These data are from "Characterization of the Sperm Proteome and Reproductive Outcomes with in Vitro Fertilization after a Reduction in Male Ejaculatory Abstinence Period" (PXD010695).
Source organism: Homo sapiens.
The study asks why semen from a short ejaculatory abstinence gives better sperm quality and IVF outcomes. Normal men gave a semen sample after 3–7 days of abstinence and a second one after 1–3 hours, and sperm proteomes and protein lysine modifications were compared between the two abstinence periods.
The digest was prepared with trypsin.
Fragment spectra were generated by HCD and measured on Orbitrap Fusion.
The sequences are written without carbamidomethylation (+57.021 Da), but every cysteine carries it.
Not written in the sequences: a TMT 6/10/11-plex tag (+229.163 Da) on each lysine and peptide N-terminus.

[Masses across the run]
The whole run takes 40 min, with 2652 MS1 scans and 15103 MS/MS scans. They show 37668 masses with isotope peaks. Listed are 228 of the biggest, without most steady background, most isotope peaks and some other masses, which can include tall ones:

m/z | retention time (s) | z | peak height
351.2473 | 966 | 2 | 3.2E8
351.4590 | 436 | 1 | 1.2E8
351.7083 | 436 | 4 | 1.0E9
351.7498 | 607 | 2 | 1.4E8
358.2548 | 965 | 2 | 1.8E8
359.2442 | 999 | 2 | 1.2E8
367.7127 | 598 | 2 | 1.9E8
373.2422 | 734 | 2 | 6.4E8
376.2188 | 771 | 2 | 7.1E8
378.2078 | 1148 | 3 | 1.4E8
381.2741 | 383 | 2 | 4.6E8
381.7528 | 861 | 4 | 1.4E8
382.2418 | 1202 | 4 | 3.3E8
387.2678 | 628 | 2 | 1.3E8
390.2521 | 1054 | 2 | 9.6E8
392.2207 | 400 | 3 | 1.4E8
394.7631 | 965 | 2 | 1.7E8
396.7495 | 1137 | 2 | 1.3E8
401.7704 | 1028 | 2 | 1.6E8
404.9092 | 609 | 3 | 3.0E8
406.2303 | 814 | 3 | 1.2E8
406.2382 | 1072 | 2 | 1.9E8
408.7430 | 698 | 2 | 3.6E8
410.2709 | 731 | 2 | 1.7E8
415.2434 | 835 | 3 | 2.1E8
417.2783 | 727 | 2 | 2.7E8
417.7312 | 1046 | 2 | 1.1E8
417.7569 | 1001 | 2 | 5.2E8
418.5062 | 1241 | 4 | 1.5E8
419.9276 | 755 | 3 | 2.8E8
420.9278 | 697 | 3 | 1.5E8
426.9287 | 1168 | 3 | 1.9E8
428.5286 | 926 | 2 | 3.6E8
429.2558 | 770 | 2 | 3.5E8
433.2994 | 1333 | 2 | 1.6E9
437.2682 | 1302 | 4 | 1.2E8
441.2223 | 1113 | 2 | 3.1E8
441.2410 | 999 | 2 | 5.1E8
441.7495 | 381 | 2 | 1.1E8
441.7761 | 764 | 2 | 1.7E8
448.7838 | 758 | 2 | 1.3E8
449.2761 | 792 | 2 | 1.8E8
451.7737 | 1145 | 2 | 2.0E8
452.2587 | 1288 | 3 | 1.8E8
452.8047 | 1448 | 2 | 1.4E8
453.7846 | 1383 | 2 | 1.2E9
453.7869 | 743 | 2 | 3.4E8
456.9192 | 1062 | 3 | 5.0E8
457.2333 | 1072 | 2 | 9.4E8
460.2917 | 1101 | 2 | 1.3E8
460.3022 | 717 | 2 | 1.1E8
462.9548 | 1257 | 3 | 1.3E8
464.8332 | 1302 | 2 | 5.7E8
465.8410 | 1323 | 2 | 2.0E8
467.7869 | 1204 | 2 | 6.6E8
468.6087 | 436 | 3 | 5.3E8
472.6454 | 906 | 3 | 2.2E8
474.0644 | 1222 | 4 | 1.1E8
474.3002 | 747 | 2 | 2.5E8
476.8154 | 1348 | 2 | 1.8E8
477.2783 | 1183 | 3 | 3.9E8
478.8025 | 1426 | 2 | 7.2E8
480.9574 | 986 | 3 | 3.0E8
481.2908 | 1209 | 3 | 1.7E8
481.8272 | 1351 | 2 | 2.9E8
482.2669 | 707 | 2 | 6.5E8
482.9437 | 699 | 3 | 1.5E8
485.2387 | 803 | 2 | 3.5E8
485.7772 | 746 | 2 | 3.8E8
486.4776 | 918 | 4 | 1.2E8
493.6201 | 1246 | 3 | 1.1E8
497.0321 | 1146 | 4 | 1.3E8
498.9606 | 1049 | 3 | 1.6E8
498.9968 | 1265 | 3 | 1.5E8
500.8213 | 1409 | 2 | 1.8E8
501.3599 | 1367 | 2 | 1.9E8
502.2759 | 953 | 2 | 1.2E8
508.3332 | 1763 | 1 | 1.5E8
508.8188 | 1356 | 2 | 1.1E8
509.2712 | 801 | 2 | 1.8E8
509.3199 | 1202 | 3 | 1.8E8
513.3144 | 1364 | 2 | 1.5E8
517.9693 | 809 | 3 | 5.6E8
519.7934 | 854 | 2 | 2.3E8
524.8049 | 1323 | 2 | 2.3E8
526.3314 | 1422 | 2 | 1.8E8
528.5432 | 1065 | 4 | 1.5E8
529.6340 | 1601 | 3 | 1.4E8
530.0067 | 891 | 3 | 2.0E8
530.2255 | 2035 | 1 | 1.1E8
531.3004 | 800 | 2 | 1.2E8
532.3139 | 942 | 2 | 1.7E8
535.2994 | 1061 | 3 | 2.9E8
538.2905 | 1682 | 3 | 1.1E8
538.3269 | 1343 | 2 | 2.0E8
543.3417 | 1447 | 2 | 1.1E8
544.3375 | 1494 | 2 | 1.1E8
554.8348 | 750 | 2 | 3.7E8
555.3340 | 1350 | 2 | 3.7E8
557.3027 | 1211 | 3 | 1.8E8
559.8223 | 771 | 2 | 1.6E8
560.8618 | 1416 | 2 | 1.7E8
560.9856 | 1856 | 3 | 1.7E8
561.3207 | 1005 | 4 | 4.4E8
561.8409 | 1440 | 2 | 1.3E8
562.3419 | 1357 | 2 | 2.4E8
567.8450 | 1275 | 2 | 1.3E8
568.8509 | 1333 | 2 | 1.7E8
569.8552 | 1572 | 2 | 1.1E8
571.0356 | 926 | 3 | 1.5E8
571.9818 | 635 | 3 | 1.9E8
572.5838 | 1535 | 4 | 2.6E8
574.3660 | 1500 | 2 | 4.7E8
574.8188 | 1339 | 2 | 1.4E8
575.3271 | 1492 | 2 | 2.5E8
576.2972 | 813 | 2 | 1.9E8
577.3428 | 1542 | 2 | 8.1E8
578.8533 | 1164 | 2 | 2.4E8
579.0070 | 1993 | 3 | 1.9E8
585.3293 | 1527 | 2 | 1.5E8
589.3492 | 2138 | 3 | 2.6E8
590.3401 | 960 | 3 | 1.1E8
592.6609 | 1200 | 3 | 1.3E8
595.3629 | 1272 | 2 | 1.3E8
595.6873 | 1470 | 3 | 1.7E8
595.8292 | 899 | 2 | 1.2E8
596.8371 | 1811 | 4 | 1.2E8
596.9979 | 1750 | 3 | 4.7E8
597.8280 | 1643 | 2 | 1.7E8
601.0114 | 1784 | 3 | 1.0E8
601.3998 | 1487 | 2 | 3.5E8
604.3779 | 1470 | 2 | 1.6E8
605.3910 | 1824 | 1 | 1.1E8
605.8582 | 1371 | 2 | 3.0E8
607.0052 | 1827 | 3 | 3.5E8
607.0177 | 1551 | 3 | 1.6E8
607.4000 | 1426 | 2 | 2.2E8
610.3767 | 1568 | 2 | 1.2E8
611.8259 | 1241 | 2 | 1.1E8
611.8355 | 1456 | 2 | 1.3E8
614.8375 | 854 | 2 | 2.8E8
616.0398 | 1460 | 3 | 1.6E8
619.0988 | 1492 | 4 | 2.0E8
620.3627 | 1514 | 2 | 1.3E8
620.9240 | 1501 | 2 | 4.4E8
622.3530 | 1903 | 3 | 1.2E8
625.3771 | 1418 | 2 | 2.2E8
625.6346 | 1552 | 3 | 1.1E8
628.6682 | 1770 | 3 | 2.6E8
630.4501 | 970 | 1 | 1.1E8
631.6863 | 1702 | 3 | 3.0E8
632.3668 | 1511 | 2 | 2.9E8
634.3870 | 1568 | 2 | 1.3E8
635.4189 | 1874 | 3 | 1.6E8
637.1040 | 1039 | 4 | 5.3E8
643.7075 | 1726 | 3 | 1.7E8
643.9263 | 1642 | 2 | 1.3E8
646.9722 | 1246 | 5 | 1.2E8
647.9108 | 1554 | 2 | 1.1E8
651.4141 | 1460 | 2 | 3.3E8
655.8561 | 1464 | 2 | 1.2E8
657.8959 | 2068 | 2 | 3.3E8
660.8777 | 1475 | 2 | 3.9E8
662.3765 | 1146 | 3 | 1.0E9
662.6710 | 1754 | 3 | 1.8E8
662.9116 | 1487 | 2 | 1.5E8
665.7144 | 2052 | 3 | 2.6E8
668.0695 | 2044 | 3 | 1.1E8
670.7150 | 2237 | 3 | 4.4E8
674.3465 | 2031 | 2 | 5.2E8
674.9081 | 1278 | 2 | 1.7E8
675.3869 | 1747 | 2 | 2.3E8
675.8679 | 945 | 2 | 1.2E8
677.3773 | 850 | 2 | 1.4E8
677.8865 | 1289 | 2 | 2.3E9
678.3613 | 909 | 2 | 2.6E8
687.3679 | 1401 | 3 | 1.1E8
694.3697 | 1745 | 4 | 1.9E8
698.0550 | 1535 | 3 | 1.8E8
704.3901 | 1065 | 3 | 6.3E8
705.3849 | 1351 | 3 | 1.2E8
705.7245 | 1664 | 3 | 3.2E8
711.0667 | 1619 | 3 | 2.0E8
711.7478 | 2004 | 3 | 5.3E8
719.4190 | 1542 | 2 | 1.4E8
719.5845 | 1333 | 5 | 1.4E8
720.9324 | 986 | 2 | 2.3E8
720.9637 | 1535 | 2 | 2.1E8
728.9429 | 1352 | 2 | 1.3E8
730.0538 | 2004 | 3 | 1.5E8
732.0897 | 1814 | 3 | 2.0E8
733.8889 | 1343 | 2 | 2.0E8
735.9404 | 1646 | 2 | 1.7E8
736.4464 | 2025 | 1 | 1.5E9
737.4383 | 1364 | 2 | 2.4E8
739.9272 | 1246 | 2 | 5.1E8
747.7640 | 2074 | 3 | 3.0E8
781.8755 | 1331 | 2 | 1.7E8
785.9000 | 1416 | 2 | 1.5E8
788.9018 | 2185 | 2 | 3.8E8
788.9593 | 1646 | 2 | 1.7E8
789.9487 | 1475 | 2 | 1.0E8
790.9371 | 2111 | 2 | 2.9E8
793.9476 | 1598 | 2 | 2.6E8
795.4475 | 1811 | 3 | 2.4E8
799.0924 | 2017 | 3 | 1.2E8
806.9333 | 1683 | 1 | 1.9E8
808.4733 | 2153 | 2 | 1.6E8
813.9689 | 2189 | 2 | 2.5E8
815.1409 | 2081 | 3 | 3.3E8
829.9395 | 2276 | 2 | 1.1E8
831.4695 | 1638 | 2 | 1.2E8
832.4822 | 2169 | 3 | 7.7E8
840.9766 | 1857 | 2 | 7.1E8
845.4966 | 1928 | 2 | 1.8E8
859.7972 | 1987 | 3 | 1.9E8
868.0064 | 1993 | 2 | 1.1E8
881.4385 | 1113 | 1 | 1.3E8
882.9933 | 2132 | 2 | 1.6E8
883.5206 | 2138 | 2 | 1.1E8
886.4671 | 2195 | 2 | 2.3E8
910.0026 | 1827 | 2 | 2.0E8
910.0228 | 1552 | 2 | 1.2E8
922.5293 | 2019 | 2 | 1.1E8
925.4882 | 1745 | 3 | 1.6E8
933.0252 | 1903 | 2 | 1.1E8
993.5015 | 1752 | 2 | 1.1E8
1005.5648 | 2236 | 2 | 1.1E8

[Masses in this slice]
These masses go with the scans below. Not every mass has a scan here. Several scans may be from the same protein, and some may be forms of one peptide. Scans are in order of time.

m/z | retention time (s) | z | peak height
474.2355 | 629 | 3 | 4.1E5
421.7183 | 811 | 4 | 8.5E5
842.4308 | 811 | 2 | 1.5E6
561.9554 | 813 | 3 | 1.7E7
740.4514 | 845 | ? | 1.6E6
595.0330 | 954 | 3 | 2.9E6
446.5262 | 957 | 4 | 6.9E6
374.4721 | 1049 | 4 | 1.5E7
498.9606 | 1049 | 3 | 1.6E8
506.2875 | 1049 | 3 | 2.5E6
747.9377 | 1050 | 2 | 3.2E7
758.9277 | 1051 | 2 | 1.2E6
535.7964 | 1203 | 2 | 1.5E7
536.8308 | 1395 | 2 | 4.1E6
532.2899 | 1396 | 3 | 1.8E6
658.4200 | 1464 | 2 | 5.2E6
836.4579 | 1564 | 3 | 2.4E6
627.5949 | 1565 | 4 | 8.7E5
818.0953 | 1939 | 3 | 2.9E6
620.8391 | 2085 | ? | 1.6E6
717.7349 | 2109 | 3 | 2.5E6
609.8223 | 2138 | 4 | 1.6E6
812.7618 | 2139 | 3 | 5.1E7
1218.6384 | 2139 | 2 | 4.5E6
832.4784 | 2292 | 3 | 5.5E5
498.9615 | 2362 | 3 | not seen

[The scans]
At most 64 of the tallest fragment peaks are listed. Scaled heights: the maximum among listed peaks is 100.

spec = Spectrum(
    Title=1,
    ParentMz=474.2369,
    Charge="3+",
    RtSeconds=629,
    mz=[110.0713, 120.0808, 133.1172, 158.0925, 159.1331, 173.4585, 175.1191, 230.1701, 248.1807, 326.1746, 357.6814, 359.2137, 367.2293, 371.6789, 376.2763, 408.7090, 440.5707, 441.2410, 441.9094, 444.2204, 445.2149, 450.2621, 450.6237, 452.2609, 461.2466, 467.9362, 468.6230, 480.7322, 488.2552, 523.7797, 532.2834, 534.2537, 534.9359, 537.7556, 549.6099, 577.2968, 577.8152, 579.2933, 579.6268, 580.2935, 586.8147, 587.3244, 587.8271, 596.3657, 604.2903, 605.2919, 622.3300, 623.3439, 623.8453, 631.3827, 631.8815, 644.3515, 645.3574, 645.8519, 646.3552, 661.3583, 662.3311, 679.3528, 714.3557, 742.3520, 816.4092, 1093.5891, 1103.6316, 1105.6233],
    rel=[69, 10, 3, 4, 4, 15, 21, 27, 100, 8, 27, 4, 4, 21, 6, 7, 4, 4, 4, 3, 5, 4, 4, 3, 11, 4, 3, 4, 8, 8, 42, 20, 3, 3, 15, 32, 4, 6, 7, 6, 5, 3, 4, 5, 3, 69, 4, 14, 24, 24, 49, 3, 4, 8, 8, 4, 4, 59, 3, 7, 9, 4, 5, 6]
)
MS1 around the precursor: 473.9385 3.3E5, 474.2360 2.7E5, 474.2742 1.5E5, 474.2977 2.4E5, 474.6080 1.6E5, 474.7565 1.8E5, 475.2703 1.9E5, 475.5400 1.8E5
Identified fragments: y1+ 175.12 | y4+ 461.25 | y5+ 532.28 | y6+ 679.35 | y7+ 816.41 | y7++ 408.71 | b3+ 534.25 | b4+ 605.29 | b5+ 742.35 | b5++ 371.68 | b6++ 445.21 | b7++ 480.73 | b8++ 537.76 | y1-NH3+ 158.09 | y6-NH3+ 662.33 | a4+ 577.30 | a5+ 714.36 | H immonium 110.07 | F immonium 120.08 | cleaved tag 230.17
Best hit: SCGAHFANTAR (0.99)

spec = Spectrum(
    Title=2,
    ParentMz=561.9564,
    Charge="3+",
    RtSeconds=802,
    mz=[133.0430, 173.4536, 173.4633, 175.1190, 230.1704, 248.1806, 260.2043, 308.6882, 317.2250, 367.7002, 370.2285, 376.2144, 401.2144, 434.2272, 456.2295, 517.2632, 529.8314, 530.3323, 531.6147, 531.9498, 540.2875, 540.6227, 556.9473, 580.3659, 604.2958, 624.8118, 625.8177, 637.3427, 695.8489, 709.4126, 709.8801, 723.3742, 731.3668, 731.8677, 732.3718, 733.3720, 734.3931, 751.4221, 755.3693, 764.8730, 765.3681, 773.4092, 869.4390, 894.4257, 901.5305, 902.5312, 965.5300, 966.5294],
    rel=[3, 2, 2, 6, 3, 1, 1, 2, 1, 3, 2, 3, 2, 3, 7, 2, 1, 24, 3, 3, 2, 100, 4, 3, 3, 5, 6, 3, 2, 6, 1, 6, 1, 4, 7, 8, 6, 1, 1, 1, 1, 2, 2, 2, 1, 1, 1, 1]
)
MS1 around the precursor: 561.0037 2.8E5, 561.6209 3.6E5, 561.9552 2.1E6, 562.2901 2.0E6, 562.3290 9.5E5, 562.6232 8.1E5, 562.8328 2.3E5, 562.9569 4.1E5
Identified fragments: y1+ 175.12 | y3+ 401.21 | y6+ 751.42 | y6++ 376.21 | y7++ 456.23 | y10++ 625.82 | b2+ 434.23 | b5+ 773.41 | b11++ 755.37 | y4-NH3+ 540.29 | y5-NH3+ 637.34 | y6-NH3+ 734.39 | y6-NH3++ 367.70 | y7-NH3+ 894.43 | b2-CH4SO+ 370.23 | b4-CH4SO+ 580.37 | b5-CH4SO+ 709.41 | b6-CH4SO+ 869.44 | p-CH4SO+++ 540.62 | C(cam) immonium 133.04 | cleaved tag 230.17
Best hit: GM[Oxidation]PLECPPRPER (0.90)

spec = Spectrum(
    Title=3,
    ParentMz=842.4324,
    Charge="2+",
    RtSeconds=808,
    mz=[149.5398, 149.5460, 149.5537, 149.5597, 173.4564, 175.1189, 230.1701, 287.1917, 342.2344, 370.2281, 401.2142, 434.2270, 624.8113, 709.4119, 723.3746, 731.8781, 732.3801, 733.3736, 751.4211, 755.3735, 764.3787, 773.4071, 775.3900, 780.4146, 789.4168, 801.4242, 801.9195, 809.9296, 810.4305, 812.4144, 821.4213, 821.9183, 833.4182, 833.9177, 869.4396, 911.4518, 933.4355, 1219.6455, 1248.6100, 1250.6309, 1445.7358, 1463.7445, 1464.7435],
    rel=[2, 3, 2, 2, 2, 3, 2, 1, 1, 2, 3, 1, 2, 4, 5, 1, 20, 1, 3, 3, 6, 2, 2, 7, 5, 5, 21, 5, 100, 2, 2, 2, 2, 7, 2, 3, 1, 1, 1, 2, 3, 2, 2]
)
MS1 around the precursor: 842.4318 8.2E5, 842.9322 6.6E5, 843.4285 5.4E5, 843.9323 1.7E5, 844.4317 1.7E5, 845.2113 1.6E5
Same neutral mass as scan 2, at another charge and at about the same time. Shared peaks include scan 2's b2+, b5+, b11++, y1+, y3+ and y6+.
Identified fragments: y1+ 175.12 | y3+ 401.21 | y6+ 751.42 | y7+ 911.45 | y10+ 1250.63 | b1+ 287.19 | b2+ 434.23 | b5+ 773.41 | b6+ 933.44 | b11++ 755.37 | b2-CH4SO+ 370.23 | b5-CH4SO+ 709.41 | b6-CH4SO+ 869.44 | b9-CH4SO+ 1219.65 | b11-CH4SO+ 1445.74 | p-CH4SO++ 810.43 | p-H2O++ 833.42 | p-NH3++ 833.92 | cleaved tag 230.17
Best hit: GM[Oxidation]PLECPPRPER (0.90)

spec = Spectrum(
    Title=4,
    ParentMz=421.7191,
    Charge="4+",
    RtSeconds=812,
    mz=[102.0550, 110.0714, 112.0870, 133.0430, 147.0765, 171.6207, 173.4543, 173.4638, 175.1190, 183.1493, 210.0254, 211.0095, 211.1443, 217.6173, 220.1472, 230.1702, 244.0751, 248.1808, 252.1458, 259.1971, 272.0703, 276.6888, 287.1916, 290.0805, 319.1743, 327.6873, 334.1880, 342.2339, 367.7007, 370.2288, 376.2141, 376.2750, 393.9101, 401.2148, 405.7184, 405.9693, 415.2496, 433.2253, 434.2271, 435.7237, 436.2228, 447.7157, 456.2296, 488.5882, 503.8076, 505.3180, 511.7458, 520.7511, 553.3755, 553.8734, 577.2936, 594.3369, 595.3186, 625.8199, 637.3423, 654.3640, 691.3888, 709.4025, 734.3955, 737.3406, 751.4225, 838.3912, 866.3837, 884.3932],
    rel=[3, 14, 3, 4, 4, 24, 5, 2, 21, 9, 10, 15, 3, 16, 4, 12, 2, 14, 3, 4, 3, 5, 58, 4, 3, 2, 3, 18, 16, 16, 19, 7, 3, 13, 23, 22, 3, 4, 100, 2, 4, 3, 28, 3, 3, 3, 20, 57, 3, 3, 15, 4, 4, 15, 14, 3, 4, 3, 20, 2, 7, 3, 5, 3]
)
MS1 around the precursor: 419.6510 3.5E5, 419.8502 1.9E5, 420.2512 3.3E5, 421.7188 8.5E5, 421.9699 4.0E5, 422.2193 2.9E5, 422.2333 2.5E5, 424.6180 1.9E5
The same neutral mass as scan 2, at another charge and at about the same time. Recurring here: that scan's b2+, y1+, y3+, y6+, y6++, y7++ and y10++.
Identified fragments: y1+ 175.12 | y3+ 401.21 | y5+ 654.36 | y5++ 327.69 | y6+ 751.42 | y6++ 376.21 | y7++ 456.23 | y8++ 520.75 | y9++ 577.29 | y10++ 625.82 | b1+ 287.19 | b2+ 434.23 | y5-NH3+ 637.34 | y5-NH3++ 319.17 | y6-NH3+ 734.40 | y6-NH3++ 367.70 | y7-NH3++ 447.72 | y8-H2O++ 511.75 | b2-CH4SO+ 370.23 | a1+ 259.20 | p-CH4SO++++ 405.72 | PL-CO internal 183.15 | PL internal 211.14 | EC-H2O internal 272.07 | EC internal 290.08 | E immonium 102.06 | R-NH3 immonium 112.09 | C(cam) immonium 133.04 | cleaved tag 230.17 | p-CH4SO++++ isotope 405.97
Best hit: GM[Oxidation]PLECPPRPER (0.99)

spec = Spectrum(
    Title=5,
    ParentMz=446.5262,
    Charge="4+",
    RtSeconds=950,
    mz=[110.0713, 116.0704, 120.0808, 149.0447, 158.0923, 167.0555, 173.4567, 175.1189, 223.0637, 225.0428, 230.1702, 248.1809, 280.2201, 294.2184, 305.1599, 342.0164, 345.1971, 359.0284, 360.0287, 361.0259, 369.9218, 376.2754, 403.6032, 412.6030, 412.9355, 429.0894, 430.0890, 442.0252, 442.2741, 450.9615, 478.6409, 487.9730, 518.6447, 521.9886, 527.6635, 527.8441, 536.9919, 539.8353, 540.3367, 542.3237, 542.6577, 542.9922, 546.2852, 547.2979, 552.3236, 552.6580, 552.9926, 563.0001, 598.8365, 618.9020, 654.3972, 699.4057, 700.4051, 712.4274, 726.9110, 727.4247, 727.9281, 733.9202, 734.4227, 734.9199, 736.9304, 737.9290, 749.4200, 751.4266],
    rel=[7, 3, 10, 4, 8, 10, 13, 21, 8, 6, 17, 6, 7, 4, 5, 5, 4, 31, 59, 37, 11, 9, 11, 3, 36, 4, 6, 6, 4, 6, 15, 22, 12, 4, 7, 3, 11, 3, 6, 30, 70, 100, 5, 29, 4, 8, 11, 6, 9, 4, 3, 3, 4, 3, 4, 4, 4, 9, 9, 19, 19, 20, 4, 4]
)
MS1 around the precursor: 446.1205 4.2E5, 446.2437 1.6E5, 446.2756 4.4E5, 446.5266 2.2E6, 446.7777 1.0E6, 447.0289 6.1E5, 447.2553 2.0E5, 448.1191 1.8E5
Identified fragments: y1+ 175.12 | y4+ 547.30 | y7++ 598.84 | b1++ 294.22 | b3+++ 369.92 | b4++ 618.90 | b4+++ 412.94 | b6+++ 487.97 | b7+++ 536.99 | y1-NH3+ 158.09 | y2-NH3+ 305.16 | p-H2O++++ 442.03 | p-NH3++++ 442.27 | F immonium 120.08 | cleaved tag 230.17
Best hit: KYKEPQFR (0.95)

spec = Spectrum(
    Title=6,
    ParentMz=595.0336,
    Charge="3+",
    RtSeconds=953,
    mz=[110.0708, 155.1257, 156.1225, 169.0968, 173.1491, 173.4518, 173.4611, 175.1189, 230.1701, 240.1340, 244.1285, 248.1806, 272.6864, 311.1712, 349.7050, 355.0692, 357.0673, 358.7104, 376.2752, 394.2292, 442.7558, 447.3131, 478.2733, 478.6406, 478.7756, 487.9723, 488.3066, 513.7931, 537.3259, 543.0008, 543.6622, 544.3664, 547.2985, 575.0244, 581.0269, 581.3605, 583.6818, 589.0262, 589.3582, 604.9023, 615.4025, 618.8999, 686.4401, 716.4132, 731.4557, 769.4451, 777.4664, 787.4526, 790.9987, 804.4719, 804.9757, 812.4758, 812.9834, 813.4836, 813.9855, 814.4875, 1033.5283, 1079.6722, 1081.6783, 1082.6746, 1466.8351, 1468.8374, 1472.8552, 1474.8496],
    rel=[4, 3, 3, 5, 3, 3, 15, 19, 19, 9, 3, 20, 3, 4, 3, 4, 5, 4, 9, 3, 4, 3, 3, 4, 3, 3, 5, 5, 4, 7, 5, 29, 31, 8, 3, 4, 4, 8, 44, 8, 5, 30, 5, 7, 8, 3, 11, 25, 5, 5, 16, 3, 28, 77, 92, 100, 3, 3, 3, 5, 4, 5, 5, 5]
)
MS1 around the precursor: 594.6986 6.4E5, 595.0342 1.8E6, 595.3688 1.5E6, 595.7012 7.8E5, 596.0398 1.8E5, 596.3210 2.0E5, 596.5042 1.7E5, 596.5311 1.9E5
Same neutral mass as scan 5, in a different charge state and at about the same time. The peaks in common include that scan's b4++, y1+ and y4+.
Identified fragments: y1+ 175.12 | y4+ 547.30 | b4++ 618.90 | b6++ 731.46 | p-H2O+++ 589.03 | p-NH3+++ 589.36 | cleaved tag 230.17
Best hit: KYKEPQFR (0.90)

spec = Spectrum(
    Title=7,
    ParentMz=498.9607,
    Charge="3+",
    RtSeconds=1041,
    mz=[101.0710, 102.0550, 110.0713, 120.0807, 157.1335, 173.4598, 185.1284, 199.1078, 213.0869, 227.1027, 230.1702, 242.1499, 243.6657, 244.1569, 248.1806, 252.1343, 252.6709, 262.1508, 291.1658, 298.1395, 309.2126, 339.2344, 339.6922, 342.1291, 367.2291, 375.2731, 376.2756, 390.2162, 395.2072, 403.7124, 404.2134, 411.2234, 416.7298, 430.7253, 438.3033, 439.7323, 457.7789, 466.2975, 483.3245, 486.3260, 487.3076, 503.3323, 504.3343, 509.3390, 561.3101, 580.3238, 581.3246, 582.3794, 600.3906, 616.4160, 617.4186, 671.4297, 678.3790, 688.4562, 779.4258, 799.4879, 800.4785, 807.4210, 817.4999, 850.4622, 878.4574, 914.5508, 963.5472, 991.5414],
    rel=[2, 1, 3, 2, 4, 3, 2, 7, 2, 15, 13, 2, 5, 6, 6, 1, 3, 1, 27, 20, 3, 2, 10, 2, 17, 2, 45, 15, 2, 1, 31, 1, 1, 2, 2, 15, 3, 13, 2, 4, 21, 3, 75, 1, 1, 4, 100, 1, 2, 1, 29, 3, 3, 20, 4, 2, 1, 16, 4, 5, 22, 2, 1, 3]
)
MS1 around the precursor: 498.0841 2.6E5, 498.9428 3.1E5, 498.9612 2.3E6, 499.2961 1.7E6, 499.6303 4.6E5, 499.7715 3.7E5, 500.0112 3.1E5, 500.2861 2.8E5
Identified fragments: y1+ 376.28 | y2+ 504.33 | y2++ 252.67 | y3+ 617.42 | y3++ 309.21 | y4+ 688.46 | y5+ 817.50 | y6+ 914.55 | y6++ 457.78 | b1+ 367.23 | b2+ 466.30 | b3+ 581.32 | b3++ 291.17 | b4+ 678.38 | b4++ 339.69 | b5+ 807.42 | b5++ 404.21 | b6+ 878.46 | b6++ 439.73 | b7+ 991.54 | y2-H2O+ 486.33 | y2-NH3+ 487.31 | y2-NH3++ 244.16 | y3-NH3+ 600.39 | y4-NH3+ 671.43 | y5-H2O+ 799.49 | y5-NH3+ 800.48 | b5-H2O++ 395.21 | b6-H2O++ 430.73 | a1+ 339.23 | a2+ 438.30 | a5+ 779.43 | a6+ 850.46 | a7+ 963.55 | AL-CO internal 157.13 | AL internal 185.13 | PE-CO internal 199.11 | DP internal 213.09 | PE internal 227.10 | LQ internal 242.15 | PEA internal 298.14 | DPE internal 342.13 | PEAL internal 411.22 | Q immonium 101.07 | E immonium 102.06 | H immonium 110.07 | cleaved tag 230.17
Best hit: HVDPEALQK (0.99)

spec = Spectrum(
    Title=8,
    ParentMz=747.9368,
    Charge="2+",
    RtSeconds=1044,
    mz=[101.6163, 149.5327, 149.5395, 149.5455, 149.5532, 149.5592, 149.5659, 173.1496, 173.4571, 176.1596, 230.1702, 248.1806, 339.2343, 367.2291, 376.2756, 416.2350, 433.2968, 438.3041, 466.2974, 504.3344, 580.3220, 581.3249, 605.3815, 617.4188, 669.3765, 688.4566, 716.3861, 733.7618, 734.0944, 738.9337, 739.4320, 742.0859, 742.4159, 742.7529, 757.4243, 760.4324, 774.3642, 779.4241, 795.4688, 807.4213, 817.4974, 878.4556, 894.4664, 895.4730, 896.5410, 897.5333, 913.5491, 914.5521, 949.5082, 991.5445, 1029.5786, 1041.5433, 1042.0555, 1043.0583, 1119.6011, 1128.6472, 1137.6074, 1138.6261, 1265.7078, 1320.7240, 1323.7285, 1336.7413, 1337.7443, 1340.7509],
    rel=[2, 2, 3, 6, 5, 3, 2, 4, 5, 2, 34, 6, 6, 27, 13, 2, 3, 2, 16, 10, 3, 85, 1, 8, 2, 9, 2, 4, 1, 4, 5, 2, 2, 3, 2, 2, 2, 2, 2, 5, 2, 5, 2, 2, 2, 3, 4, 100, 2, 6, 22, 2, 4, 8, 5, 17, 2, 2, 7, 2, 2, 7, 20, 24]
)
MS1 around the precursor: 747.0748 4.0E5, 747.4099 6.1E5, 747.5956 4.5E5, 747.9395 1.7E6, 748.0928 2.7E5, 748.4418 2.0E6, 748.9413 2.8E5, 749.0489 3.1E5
Same neutral mass as scan 7, in a different charge state and at about the same time. Recurring here: scan 7's b6+, b7+, y1+, y2+, y3+, y4+, y5+ and y6+.
Identified fragments: y1+ 376.28 | y2+ 504.33 | y3+ 617.42 | y4+ 688.46 | y5+ 817.50 | y6+ 914.55 | y7+ 1029.58 | y8+ 1128.65 | b1+ 367.23 | b2+ 466.30 | b3+ 581.32 | b5+ 807.42 | b6+ 878.46 | b7+ 991.54 | b8+ 1119.60 | y6-H2O+ 896.54 | y6-NH3+ 897.53 | a1+ 339.23 | a2+ 438.30 | a5+ 779.42 | p-H2O++ 738.93 | p-NH3++ 739.43 | cleaved tag 230.17
Best hit: HVDPEALQK (0.99)

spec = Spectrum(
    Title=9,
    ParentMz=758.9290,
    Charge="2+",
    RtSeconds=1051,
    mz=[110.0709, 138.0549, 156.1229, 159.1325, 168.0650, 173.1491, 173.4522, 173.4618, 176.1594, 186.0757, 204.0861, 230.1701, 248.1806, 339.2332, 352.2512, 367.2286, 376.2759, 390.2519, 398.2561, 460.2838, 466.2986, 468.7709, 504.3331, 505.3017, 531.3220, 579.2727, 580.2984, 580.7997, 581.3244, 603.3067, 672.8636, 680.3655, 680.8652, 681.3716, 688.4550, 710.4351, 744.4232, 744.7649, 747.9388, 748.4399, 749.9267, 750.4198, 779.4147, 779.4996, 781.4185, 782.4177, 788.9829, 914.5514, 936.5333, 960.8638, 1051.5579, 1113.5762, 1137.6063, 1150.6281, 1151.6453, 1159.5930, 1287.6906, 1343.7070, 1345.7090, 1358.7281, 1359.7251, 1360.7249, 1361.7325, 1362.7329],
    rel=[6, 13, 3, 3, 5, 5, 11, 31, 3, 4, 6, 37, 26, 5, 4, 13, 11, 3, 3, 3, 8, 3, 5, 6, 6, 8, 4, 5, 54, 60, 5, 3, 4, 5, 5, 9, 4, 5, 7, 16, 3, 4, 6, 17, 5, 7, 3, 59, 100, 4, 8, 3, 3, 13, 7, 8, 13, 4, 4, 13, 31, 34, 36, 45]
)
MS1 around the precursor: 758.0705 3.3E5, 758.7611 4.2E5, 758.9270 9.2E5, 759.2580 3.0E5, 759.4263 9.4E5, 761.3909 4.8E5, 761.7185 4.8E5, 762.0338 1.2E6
Relative to scan 7, this peptide measures about 21.98 Da heavier. Recurring here: that scan's b1+, b2+, b3+, y1+, y2+ and y4+. Shifted by that mass, divided by the ion's charge: scan 7's y6+ to 936.53, y6++ to 468.77.
Identified fragments: y1+ 376.28 | y2+ 504.33 | y4+ 688.46 | y6+ 936.53 | y6++ 468.77 | y7+ 1051.56 | y8+ 1150.63 | b1+ 367.23 | b2+ 466.30 | b3+ 581.32 | a1+ 339.23 | p-H2O++ 749.93 | p-NH3++ 750.42 | H immonium 110.07 | cleaved tag 230.17
Best hit: HVDPEALQK + a sodium ion in place of a proton (+21.982 Da) (site open) (0.90)

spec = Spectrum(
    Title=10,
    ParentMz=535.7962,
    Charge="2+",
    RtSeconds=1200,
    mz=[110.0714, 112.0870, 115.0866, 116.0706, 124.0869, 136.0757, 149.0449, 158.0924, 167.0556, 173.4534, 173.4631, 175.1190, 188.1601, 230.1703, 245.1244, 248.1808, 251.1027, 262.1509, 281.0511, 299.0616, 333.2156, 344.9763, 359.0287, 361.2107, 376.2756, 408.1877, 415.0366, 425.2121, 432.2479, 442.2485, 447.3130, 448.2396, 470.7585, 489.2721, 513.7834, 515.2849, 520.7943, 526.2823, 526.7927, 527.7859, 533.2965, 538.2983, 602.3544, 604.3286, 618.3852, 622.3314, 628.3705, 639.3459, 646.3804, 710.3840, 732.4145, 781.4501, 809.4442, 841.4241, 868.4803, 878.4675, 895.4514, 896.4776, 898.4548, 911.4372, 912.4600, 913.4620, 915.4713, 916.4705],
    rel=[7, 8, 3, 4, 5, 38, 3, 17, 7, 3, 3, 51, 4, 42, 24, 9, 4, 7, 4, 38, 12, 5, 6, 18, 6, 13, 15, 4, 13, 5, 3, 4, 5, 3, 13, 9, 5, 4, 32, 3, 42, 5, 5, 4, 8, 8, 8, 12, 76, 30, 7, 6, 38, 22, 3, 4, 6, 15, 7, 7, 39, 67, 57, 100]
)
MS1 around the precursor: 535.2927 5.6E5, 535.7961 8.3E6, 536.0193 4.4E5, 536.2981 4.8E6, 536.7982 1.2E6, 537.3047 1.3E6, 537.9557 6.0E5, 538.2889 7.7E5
Identified fragments: y1+ 175.12 | y2+ 262.15 | y3+ 425.21 | y4+ 538.30 | y5+ 639.35 | y6+ 710.38 | b1+ 361.21 | b2+ 432.25 | b3+ 533.30 | b4+ 646.38 | b5+ 809.44 | b6+ 896.48 | y1-NH3+ 158.09 | y2-NH3+ 245.12 | y3-NH3+ 408.19 | b3-H2O+ 515.28 | b4-H2O+ 628.37 | b6-H2O+ 878.47 | a1+ 333.22 | a4+ 618.39 | a5+ 781.45 | a6+ 868.48 | p-H2O++ 526.79 | YS internal 251.10 | R-NH3 immonium 112.09 | Y immonium 136.08 | cleaved tag 230.17
Best hit: MATLYSR (0.99)

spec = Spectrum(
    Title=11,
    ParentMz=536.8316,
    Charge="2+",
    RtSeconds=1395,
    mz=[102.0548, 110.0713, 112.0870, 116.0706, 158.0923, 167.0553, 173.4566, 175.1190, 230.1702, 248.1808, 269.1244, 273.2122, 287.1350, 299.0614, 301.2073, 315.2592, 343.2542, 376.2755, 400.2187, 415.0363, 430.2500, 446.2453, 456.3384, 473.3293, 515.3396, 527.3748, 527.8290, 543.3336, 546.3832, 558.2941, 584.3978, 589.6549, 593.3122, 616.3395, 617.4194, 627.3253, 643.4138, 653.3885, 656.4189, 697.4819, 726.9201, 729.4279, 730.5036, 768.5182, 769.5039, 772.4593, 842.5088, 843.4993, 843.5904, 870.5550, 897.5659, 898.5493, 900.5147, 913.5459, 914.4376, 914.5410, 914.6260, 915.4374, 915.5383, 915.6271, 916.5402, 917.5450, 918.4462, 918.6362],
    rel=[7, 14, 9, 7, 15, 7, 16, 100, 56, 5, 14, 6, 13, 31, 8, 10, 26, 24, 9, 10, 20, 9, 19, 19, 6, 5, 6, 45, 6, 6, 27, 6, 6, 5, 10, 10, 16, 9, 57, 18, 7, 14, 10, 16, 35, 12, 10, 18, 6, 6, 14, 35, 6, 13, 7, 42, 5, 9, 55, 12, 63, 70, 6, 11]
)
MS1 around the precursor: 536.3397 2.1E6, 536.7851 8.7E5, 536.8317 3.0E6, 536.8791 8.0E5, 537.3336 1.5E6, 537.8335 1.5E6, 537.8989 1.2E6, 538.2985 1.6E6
Identified fragments: y1+ 175.12 | y5+ 643.41 | y6+ 772.46 | b1+ 301.21 | b2+ 430.25 | b3+ 543.33 | b4+ 656.42 | b5+ 769.50 | b6+ 898.55 | y1-NH3+ 158.09 | y2-NH3+ 287.14 | y3-NH3+ 400.22 | a1+ 273.21 | a3+ 515.34 | a6+ 870.56 | p-H2O++ 527.83 | E immonium 102.05 | R-NH3 immonium 112.09 | cleaved tag 230.17
Best hit: AELILER (0.80); else AELLLER (0.20)
The I/L forms fit the peaks equally well.

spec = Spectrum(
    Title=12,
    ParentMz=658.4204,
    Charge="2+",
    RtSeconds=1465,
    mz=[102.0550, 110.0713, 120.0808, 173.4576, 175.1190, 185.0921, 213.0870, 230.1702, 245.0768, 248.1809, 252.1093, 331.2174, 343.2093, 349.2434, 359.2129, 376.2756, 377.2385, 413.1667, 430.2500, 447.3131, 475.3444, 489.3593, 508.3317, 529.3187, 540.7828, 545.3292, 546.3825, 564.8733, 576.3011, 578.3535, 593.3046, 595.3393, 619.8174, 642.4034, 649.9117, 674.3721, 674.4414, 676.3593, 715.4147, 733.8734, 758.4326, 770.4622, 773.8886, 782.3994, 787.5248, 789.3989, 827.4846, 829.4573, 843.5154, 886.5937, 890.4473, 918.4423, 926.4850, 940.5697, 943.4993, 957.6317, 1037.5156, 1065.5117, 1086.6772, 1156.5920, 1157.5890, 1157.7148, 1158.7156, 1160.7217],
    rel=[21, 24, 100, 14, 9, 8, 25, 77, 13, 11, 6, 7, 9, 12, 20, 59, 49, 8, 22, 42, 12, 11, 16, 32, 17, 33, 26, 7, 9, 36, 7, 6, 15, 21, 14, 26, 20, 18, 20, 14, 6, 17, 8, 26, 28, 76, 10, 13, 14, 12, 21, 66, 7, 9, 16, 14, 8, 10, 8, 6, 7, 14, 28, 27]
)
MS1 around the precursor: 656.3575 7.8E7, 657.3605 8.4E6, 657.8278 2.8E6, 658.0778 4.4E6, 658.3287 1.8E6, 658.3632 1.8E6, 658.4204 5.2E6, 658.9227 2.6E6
Identified fragments: y1+ 376.28 | y2+ 489.36 | y3+ 546.38 | y4+ 674.44 | y5+ 787.52 | y6+ 886.59 | y7+ 957.63 | b1+ 359.21 | b2+ 430.25 | b3+ 529.32 | b4+ 642.40 | b5+ 770.46 | b6+ 827.48 | b7+ 940.57 | a1+ 331.22 | p-NH3++ 649.91 | E immonium 102.06 | cleaved tag 230.17
Best hit: EAVLQGLK (0.99)
Likely co-fragmented peptide: FPAEDEFPDLSAHNNHMAK, 4+, precursor 657.83. Ions: y2+ 447.31 | b3+ 545.33 | y3+ 578.35 | b4+ 674.37 | y4+ 715.41 | b5+ 789.40 | y5+ 829.46 | b6+ 918.44 | y6+ 943.50 | b7+ 1065.51

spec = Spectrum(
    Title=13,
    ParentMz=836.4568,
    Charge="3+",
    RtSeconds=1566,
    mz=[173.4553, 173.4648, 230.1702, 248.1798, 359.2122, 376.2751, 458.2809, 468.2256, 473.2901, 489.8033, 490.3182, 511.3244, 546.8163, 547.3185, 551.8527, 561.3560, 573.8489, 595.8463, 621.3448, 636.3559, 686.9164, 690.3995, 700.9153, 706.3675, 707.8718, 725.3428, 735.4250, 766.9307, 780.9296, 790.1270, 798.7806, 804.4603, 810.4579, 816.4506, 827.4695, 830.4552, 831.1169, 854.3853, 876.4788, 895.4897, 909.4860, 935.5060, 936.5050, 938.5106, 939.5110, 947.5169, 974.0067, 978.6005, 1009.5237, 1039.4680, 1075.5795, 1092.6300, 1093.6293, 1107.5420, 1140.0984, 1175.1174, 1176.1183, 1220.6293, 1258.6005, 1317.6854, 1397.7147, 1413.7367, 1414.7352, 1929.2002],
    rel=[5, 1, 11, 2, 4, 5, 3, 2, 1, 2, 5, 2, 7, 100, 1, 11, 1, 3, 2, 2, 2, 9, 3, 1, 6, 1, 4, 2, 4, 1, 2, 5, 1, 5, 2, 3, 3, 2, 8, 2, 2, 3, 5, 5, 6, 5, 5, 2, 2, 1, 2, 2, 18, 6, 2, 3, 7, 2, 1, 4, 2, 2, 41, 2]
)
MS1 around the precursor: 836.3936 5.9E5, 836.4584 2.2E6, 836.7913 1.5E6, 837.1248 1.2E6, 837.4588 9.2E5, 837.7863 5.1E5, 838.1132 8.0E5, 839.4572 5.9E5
Identified fragments: y1+ 376.28 | y2+ 490.32 | y3+ 561.36 | y4+ 690.40 | y5+ 876.48 | y6+ 947.52 | y7+ 1107.54 | y8+ 1220.63 | y9+ 1317.69 | y10+ 1414.74 | y10++ 707.87 | b1+ 359.21 | b2+ 458.28 | b3+ 621.34 | b4+ 978.60 | b4++ 489.80 | b5+ 1093.63 | b5++ 547.32 | b6++ 595.85 | b8++ 700.92 | b9++ 780.93 | b10++ 816.45 | b11++ 909.49 | b12++ 974.01 | b13++ 1009.52 | y2-NH3+ 473.29 | y10-NH3+ 1397.71 | y12-NH3++ 935.51 | p-H2O+++ 830.46 | PPLC internal 468.23 | YKD internal 636.36 | PPLCAW internal 725.34 | VYKD internal 735.43 | cleaved tag 230.17
Best hit: EVYKDPPLCAWEANK (0.99)

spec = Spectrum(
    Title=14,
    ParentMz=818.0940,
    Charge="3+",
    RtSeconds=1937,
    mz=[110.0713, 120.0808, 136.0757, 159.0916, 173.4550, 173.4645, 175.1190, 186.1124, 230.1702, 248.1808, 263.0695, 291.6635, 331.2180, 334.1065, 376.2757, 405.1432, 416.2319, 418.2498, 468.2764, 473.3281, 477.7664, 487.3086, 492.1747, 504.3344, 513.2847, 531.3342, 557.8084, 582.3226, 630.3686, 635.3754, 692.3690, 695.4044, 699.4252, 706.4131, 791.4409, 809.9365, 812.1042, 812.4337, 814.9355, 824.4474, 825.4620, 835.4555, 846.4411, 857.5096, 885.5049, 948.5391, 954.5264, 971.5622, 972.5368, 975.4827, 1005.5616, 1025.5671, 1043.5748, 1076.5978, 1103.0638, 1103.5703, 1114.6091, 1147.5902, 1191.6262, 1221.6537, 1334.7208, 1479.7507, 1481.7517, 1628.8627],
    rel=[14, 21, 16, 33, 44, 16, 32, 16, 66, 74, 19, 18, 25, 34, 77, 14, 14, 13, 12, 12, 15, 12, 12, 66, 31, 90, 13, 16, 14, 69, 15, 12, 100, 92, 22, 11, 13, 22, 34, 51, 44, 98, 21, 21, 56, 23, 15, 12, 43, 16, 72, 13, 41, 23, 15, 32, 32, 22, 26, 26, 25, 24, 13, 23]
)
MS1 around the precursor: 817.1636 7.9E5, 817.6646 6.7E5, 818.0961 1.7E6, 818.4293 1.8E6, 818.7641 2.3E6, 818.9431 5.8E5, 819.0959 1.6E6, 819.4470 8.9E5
Identified fragments: y1+ 376.28 | y2+ 504.33 | y3+ 635.38 | y4+ 706.41 | y5+ 835.46 | y6+ 948.54 | y7+ 1005.56 | y8+ 1076.60 | y9+ 1191.63 | b1+ 331.22 | b2+ 418.25 | b3+ 531.33 | b5+ 699.43 | b6+ 885.50 | b7+ 972.54 | b8+ 1043.57 | b9+ 1114.61 | y2-NH3+ 487.31 | b7-H2O+ 954.53 | b8-H2O+ 1025.57 | a6+ 857.51 | M[Oxidation]D internal 263.07 | AM[Oxidation]D internal 334.11 | AAM[Oxidation]D internal 405.14 | W immonium 159.09 | cleaved tag 230.17
Best hit: TSLPAWSAAM[Oxidation]DAGLEAMQK (0.99)
Likely co-fragmented peptide: ADTLTDEINFLR, 2+, precursor 818.94. Ions: y1+ 175.12 | b2+ 416.23 | b4+ 630.37 | y6+ 791.44 | b6+ 846.44 | b7+ 975.48 | y10+ 1221.65

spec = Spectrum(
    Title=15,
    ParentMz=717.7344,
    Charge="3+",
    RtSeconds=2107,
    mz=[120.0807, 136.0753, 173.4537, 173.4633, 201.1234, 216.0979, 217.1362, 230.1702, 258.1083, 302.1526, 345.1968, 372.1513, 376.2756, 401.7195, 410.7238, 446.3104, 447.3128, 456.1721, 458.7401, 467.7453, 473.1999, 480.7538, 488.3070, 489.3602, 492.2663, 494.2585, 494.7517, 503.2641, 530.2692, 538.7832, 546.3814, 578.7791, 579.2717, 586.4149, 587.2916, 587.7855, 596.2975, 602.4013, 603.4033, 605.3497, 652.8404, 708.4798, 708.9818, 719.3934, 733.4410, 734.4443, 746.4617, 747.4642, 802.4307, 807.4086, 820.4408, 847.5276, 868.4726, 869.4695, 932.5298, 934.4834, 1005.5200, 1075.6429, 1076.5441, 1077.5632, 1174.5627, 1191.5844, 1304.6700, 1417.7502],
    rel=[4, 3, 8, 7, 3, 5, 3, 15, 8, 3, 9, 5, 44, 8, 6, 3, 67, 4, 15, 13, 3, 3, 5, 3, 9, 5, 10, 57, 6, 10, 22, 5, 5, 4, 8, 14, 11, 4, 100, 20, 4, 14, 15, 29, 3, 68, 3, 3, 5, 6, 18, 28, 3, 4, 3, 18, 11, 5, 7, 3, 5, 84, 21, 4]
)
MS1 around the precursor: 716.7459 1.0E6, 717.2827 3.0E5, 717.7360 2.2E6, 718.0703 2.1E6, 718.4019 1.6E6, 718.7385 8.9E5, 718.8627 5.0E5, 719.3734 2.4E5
Identified fragments: y1+ 376.28 | y2+ 447.31 | y3+ 546.38 | y4+ 603.40 | y5+ 734.44 | y6+ 847.53 | y8+ 1075.64 | b1+ 345.20 | b2+ 492.27 | b3+ 605.35 | b4+ 719.39 | b5+ 820.44 | b6+ 934.48 | b7+ 1005.52 | b9+ 1191.58 | b10+ 1304.67 | b11+ 1417.75 | b5-H2O+ 802.43 | b9-NH3+ 1174.56 | NT internal 216.10 | AAD internal 258.11 | IMG internal 302.15 | NAAD internal 372.15 | F immonium 120.08 | cleaved tag 230.17
Best hit: N[Deamidated]FINTNAADIIMGVAK (0.99)

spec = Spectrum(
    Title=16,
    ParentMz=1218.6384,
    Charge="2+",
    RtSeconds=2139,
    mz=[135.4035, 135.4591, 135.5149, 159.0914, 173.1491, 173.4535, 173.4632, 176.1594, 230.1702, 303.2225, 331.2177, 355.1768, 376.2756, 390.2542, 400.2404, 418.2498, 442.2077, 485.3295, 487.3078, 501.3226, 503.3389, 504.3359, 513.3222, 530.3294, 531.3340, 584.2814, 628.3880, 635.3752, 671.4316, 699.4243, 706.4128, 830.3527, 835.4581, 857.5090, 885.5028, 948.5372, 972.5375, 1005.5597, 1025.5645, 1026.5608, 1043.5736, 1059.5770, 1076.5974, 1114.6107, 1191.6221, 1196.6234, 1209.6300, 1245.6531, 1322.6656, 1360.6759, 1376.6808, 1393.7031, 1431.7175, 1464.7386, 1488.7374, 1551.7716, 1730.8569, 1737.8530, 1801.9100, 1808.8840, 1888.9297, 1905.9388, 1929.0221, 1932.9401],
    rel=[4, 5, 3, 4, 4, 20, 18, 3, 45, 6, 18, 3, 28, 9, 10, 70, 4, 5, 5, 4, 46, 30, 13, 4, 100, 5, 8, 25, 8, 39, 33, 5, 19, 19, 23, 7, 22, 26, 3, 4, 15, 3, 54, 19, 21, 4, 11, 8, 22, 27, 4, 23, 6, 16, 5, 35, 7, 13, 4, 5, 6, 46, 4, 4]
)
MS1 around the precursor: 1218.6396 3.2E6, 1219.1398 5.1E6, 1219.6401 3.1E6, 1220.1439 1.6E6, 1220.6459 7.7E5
Relative to scan 14, this peptide measures about 16.00 Da lighter. Shared peaks include that scan's y2+, y3+, y4+, y5+, y6+, y7+, y8+ and y9+.
Identified fragments: y1+ 376.28 | y2+ 504.34 | y3+ 635.38 | y4+ 706.41 | y5+ 835.46 | y6+ 948.54 | y7+ 1005.56 | y8+ 1076.60 | y9+ 1191.62 | y10+ 1322.67 | y11+ 1393.70 | y12+ 1464.74 | y13+ 1551.77 | y14+ 1737.85 | y15+ 1808.88 | y16+ 1905.94 | b1+ 331.22 | b2+ 418.25 | b3+ 531.33 | b4+ 628.39 | b5+ 699.42 | b6+ 885.50 | b7+ 972.54 | b8+ 1043.57 | b9+ 1114.61 | b10+ 1245.65 | b11+ 1360.68 | b12+ 1431.72 | b13+ 1488.74 | b15+ 1730.86 | b16+ 1801.91 | b17+ 1932.94 | y2-NH3+ 487.31 | y8-NH3+ 1059.58 | y11-NH3+ 1376.68 | y16-NH3+ 1888.93 | b2-H2O+ 400.24 | b3-H2O+ 513.32 | b8-H2O+ 1025.56 | a1+ 303.22 | a2+ 390.25 | a3+ 503.34 | a5+ 671.43 | a6+ 857.51 | p-H2O++ 1209.63 | PAW internal 355.18 | PAWS internal 442.21 | PAWSAA internal 584.28 | W immonium 159.09 | cleaved tag 230.17 | b8-H2O+ isotope 1026.56
Best hit: TSLPAWSAAMDAGLEAMQK (0.99)

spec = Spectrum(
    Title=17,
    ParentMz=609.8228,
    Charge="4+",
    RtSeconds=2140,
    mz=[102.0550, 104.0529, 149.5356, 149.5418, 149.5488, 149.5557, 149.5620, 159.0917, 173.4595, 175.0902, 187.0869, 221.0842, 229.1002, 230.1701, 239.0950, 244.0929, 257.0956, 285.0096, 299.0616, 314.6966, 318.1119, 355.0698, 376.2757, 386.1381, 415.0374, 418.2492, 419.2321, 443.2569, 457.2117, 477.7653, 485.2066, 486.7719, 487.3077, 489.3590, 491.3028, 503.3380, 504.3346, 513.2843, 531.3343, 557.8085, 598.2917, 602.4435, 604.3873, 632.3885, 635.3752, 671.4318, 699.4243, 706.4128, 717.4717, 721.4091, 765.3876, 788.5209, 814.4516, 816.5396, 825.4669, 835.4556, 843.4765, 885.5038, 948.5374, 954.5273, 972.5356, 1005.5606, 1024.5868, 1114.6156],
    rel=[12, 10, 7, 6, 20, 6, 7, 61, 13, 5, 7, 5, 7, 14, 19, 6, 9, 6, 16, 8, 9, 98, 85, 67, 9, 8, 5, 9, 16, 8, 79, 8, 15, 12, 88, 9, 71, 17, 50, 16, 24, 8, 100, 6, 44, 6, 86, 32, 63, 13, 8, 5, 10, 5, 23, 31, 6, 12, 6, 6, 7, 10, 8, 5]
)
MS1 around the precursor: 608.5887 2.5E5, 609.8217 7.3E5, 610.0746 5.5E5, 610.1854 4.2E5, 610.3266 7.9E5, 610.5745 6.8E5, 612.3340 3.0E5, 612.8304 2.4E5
The same neutral mass as scan 16, in a different charge state and at about the same time. Shared peaks include scan 16's b9+, y1+, y2+, y3+, y4+, y5+, y6+ and y7+.
Identified fragments: y1+ 376.28 | y2+ 504.33 | y3+ 635.38 | y4+ 706.41 | y5+ 835.46 | y6+ 948.54 | y7+ 1005.56 | b2+ 418.25 | b3+ 531.33 | b5+ 699.42 | b6+ 885.50 | b7+ 972.54 | b9+ 1114.62 | y2-NH3+ 487.31 | b7-H2O+ 954.53 | a3+ 503.34 | a5+ 671.43 | DAG internal 244.09 | AMD internal 318.11 | E immonium 102.06 | M immonium 104.05 | W immonium 159.09 | cleaved tag 230.17
Best hit: TSLPAWSAAMDAGLEAMQK (0.99)

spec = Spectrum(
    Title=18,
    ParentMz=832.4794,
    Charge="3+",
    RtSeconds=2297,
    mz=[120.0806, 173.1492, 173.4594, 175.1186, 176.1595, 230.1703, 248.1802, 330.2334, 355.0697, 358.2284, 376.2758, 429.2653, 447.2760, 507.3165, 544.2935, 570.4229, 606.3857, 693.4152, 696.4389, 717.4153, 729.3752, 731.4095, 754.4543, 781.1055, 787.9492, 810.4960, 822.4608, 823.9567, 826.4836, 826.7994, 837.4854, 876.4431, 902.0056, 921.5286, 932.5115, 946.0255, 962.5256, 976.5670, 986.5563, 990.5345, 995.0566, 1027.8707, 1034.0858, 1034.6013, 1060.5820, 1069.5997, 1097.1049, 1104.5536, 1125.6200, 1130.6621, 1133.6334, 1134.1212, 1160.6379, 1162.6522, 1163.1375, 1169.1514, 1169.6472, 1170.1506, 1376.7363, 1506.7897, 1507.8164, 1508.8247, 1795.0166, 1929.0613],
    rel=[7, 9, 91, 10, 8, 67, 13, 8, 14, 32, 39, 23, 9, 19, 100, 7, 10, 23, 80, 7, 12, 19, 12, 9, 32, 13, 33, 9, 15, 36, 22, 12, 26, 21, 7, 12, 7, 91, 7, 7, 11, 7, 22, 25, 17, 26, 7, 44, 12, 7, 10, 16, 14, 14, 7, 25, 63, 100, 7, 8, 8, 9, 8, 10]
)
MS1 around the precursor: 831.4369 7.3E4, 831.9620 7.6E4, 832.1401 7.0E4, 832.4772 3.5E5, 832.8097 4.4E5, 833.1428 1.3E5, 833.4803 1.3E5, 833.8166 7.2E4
Identified fragments: no assignments
Best hit: none found

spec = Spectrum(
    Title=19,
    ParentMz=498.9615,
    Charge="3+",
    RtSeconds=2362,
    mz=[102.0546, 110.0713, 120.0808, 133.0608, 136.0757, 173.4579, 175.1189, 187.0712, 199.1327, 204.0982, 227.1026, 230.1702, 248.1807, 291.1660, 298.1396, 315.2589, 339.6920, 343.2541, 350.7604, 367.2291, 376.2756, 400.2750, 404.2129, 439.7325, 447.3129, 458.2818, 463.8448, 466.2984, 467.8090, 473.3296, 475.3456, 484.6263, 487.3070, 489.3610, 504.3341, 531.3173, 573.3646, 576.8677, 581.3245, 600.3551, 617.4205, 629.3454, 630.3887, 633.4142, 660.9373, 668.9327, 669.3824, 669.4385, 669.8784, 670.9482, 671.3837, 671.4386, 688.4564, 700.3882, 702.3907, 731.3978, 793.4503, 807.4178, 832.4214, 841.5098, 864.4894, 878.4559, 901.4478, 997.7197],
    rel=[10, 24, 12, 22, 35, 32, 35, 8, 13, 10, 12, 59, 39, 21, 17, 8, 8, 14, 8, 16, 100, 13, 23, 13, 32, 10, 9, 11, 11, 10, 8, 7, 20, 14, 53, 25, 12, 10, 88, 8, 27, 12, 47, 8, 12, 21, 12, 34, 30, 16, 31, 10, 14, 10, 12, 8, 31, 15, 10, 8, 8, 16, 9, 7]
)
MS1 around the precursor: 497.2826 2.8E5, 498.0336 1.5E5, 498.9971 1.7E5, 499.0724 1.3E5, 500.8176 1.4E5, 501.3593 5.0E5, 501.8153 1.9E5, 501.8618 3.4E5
Same precursor as scan 7, but 22 min later. The peaks in common include scan 7's b5+, b5++, b6+, b6++, y1+, y2+, y3+ and y4+.
Identified fragments: y1+ 376.28 | y2+ 504.33 | y3+ 617.42 | y4+ 688.46 | b1+ 367.23 | b2+ 466.30 | b3+ 581.32 | b3++ 291.17 | b4++ 339.69 | b5+ 807.42 | b5++ 404.21 | b6+ 878.46 | b6++ 439.73 | y2-NH3+ 487.31 | PEA internal 298.14 | E immonium 102.05 | H immonium 110.07 | cleaved tag 230.17
Best hit: HVDPEALQK (0.99)

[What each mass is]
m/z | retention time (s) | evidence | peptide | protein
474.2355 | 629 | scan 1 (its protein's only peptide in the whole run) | SCGAHFANTAR | RFFL (rests on one peptide)
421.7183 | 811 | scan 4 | GM[Oxidation]PLECPPRPER | SPMIP6
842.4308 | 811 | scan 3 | GM[Oxidation]PLECPPRPER | SPMIP6
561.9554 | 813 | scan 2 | GM[Oxidation]PLECPPRPER | SPMIP6
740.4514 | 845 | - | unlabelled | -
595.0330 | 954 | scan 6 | KYKEPQFR | AK9
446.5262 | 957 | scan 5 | KYKEPQFR | AK9
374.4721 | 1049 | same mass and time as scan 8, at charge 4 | HVDPEALQK | SPMIP6
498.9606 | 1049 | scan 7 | HVDPEALQK | SPMIP6
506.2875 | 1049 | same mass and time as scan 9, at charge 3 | HVDPEALQK with a sodium ion in place of a proton (+21.982 Da); the site is not settled | SPMIP6
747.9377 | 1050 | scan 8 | HVDPEALQK | SPMIP6
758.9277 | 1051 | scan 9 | HVDPEALQK with a sodium ion in place of a proton (+21.982 Da) (unlocalised) | SPMIP6
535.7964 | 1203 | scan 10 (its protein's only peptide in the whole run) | MATLYSR | PTGDS (rests on one peptide)
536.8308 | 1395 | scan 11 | AELILER (I or L uncertain) | AK9 (or a close relative)
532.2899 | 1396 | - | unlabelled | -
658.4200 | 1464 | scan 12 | EAVLQGLK | ENKUR
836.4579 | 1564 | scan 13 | EVYKDPPLCAWEANK | SPMIP6
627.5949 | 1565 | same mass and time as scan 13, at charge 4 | EVYKDPPLCAWEANK | SPMIP6
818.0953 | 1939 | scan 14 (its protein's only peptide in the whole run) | TSLPAWSAAM[Oxidation]DAGLEAMQK | TKFC (rests on one peptide)
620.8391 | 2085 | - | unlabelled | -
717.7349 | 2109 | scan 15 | N[Deamidated]FINTNAADIIMGVAK | ENKUR
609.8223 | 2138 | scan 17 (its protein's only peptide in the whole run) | TSLPAWSAAMDAGLEAMQK | TKFC (rests on one peptide)
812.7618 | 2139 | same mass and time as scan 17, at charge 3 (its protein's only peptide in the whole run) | TSLPAWSAAMDAGLEAMQK | TKFC (rests on one peptide)
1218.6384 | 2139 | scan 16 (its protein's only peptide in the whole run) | TSLPAWSAAMDAGLEAMQK | TKFC (rests on one peptide)
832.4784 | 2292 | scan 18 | unlabelled | -
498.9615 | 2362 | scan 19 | HVDPEALQK | SPMIP6

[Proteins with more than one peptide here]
- Scans 2, 3, 4, 7, 8, 9, 13 and 19: 3 peptides of Sperm microtubule inner protein 6 (SPMIP6, Q8NCR6). These scans cover residues 27-41, 54-62 and 142-153 of its 262 residues.
- Scans 5, 6 and 11: 2 peptides of Adenylate kinase 9 (AK9, Q5TCS8). These scans cover residues 1199-1205 and 1882-1889 of its 1911 residues. 1 of the peptides could also come from a close relative.
- Scans 12 and 15: 2 peptides of Enkurin (ENKUR, Q8TC29). These scans cover residues 104-119 and 194-201 of its 256 residues.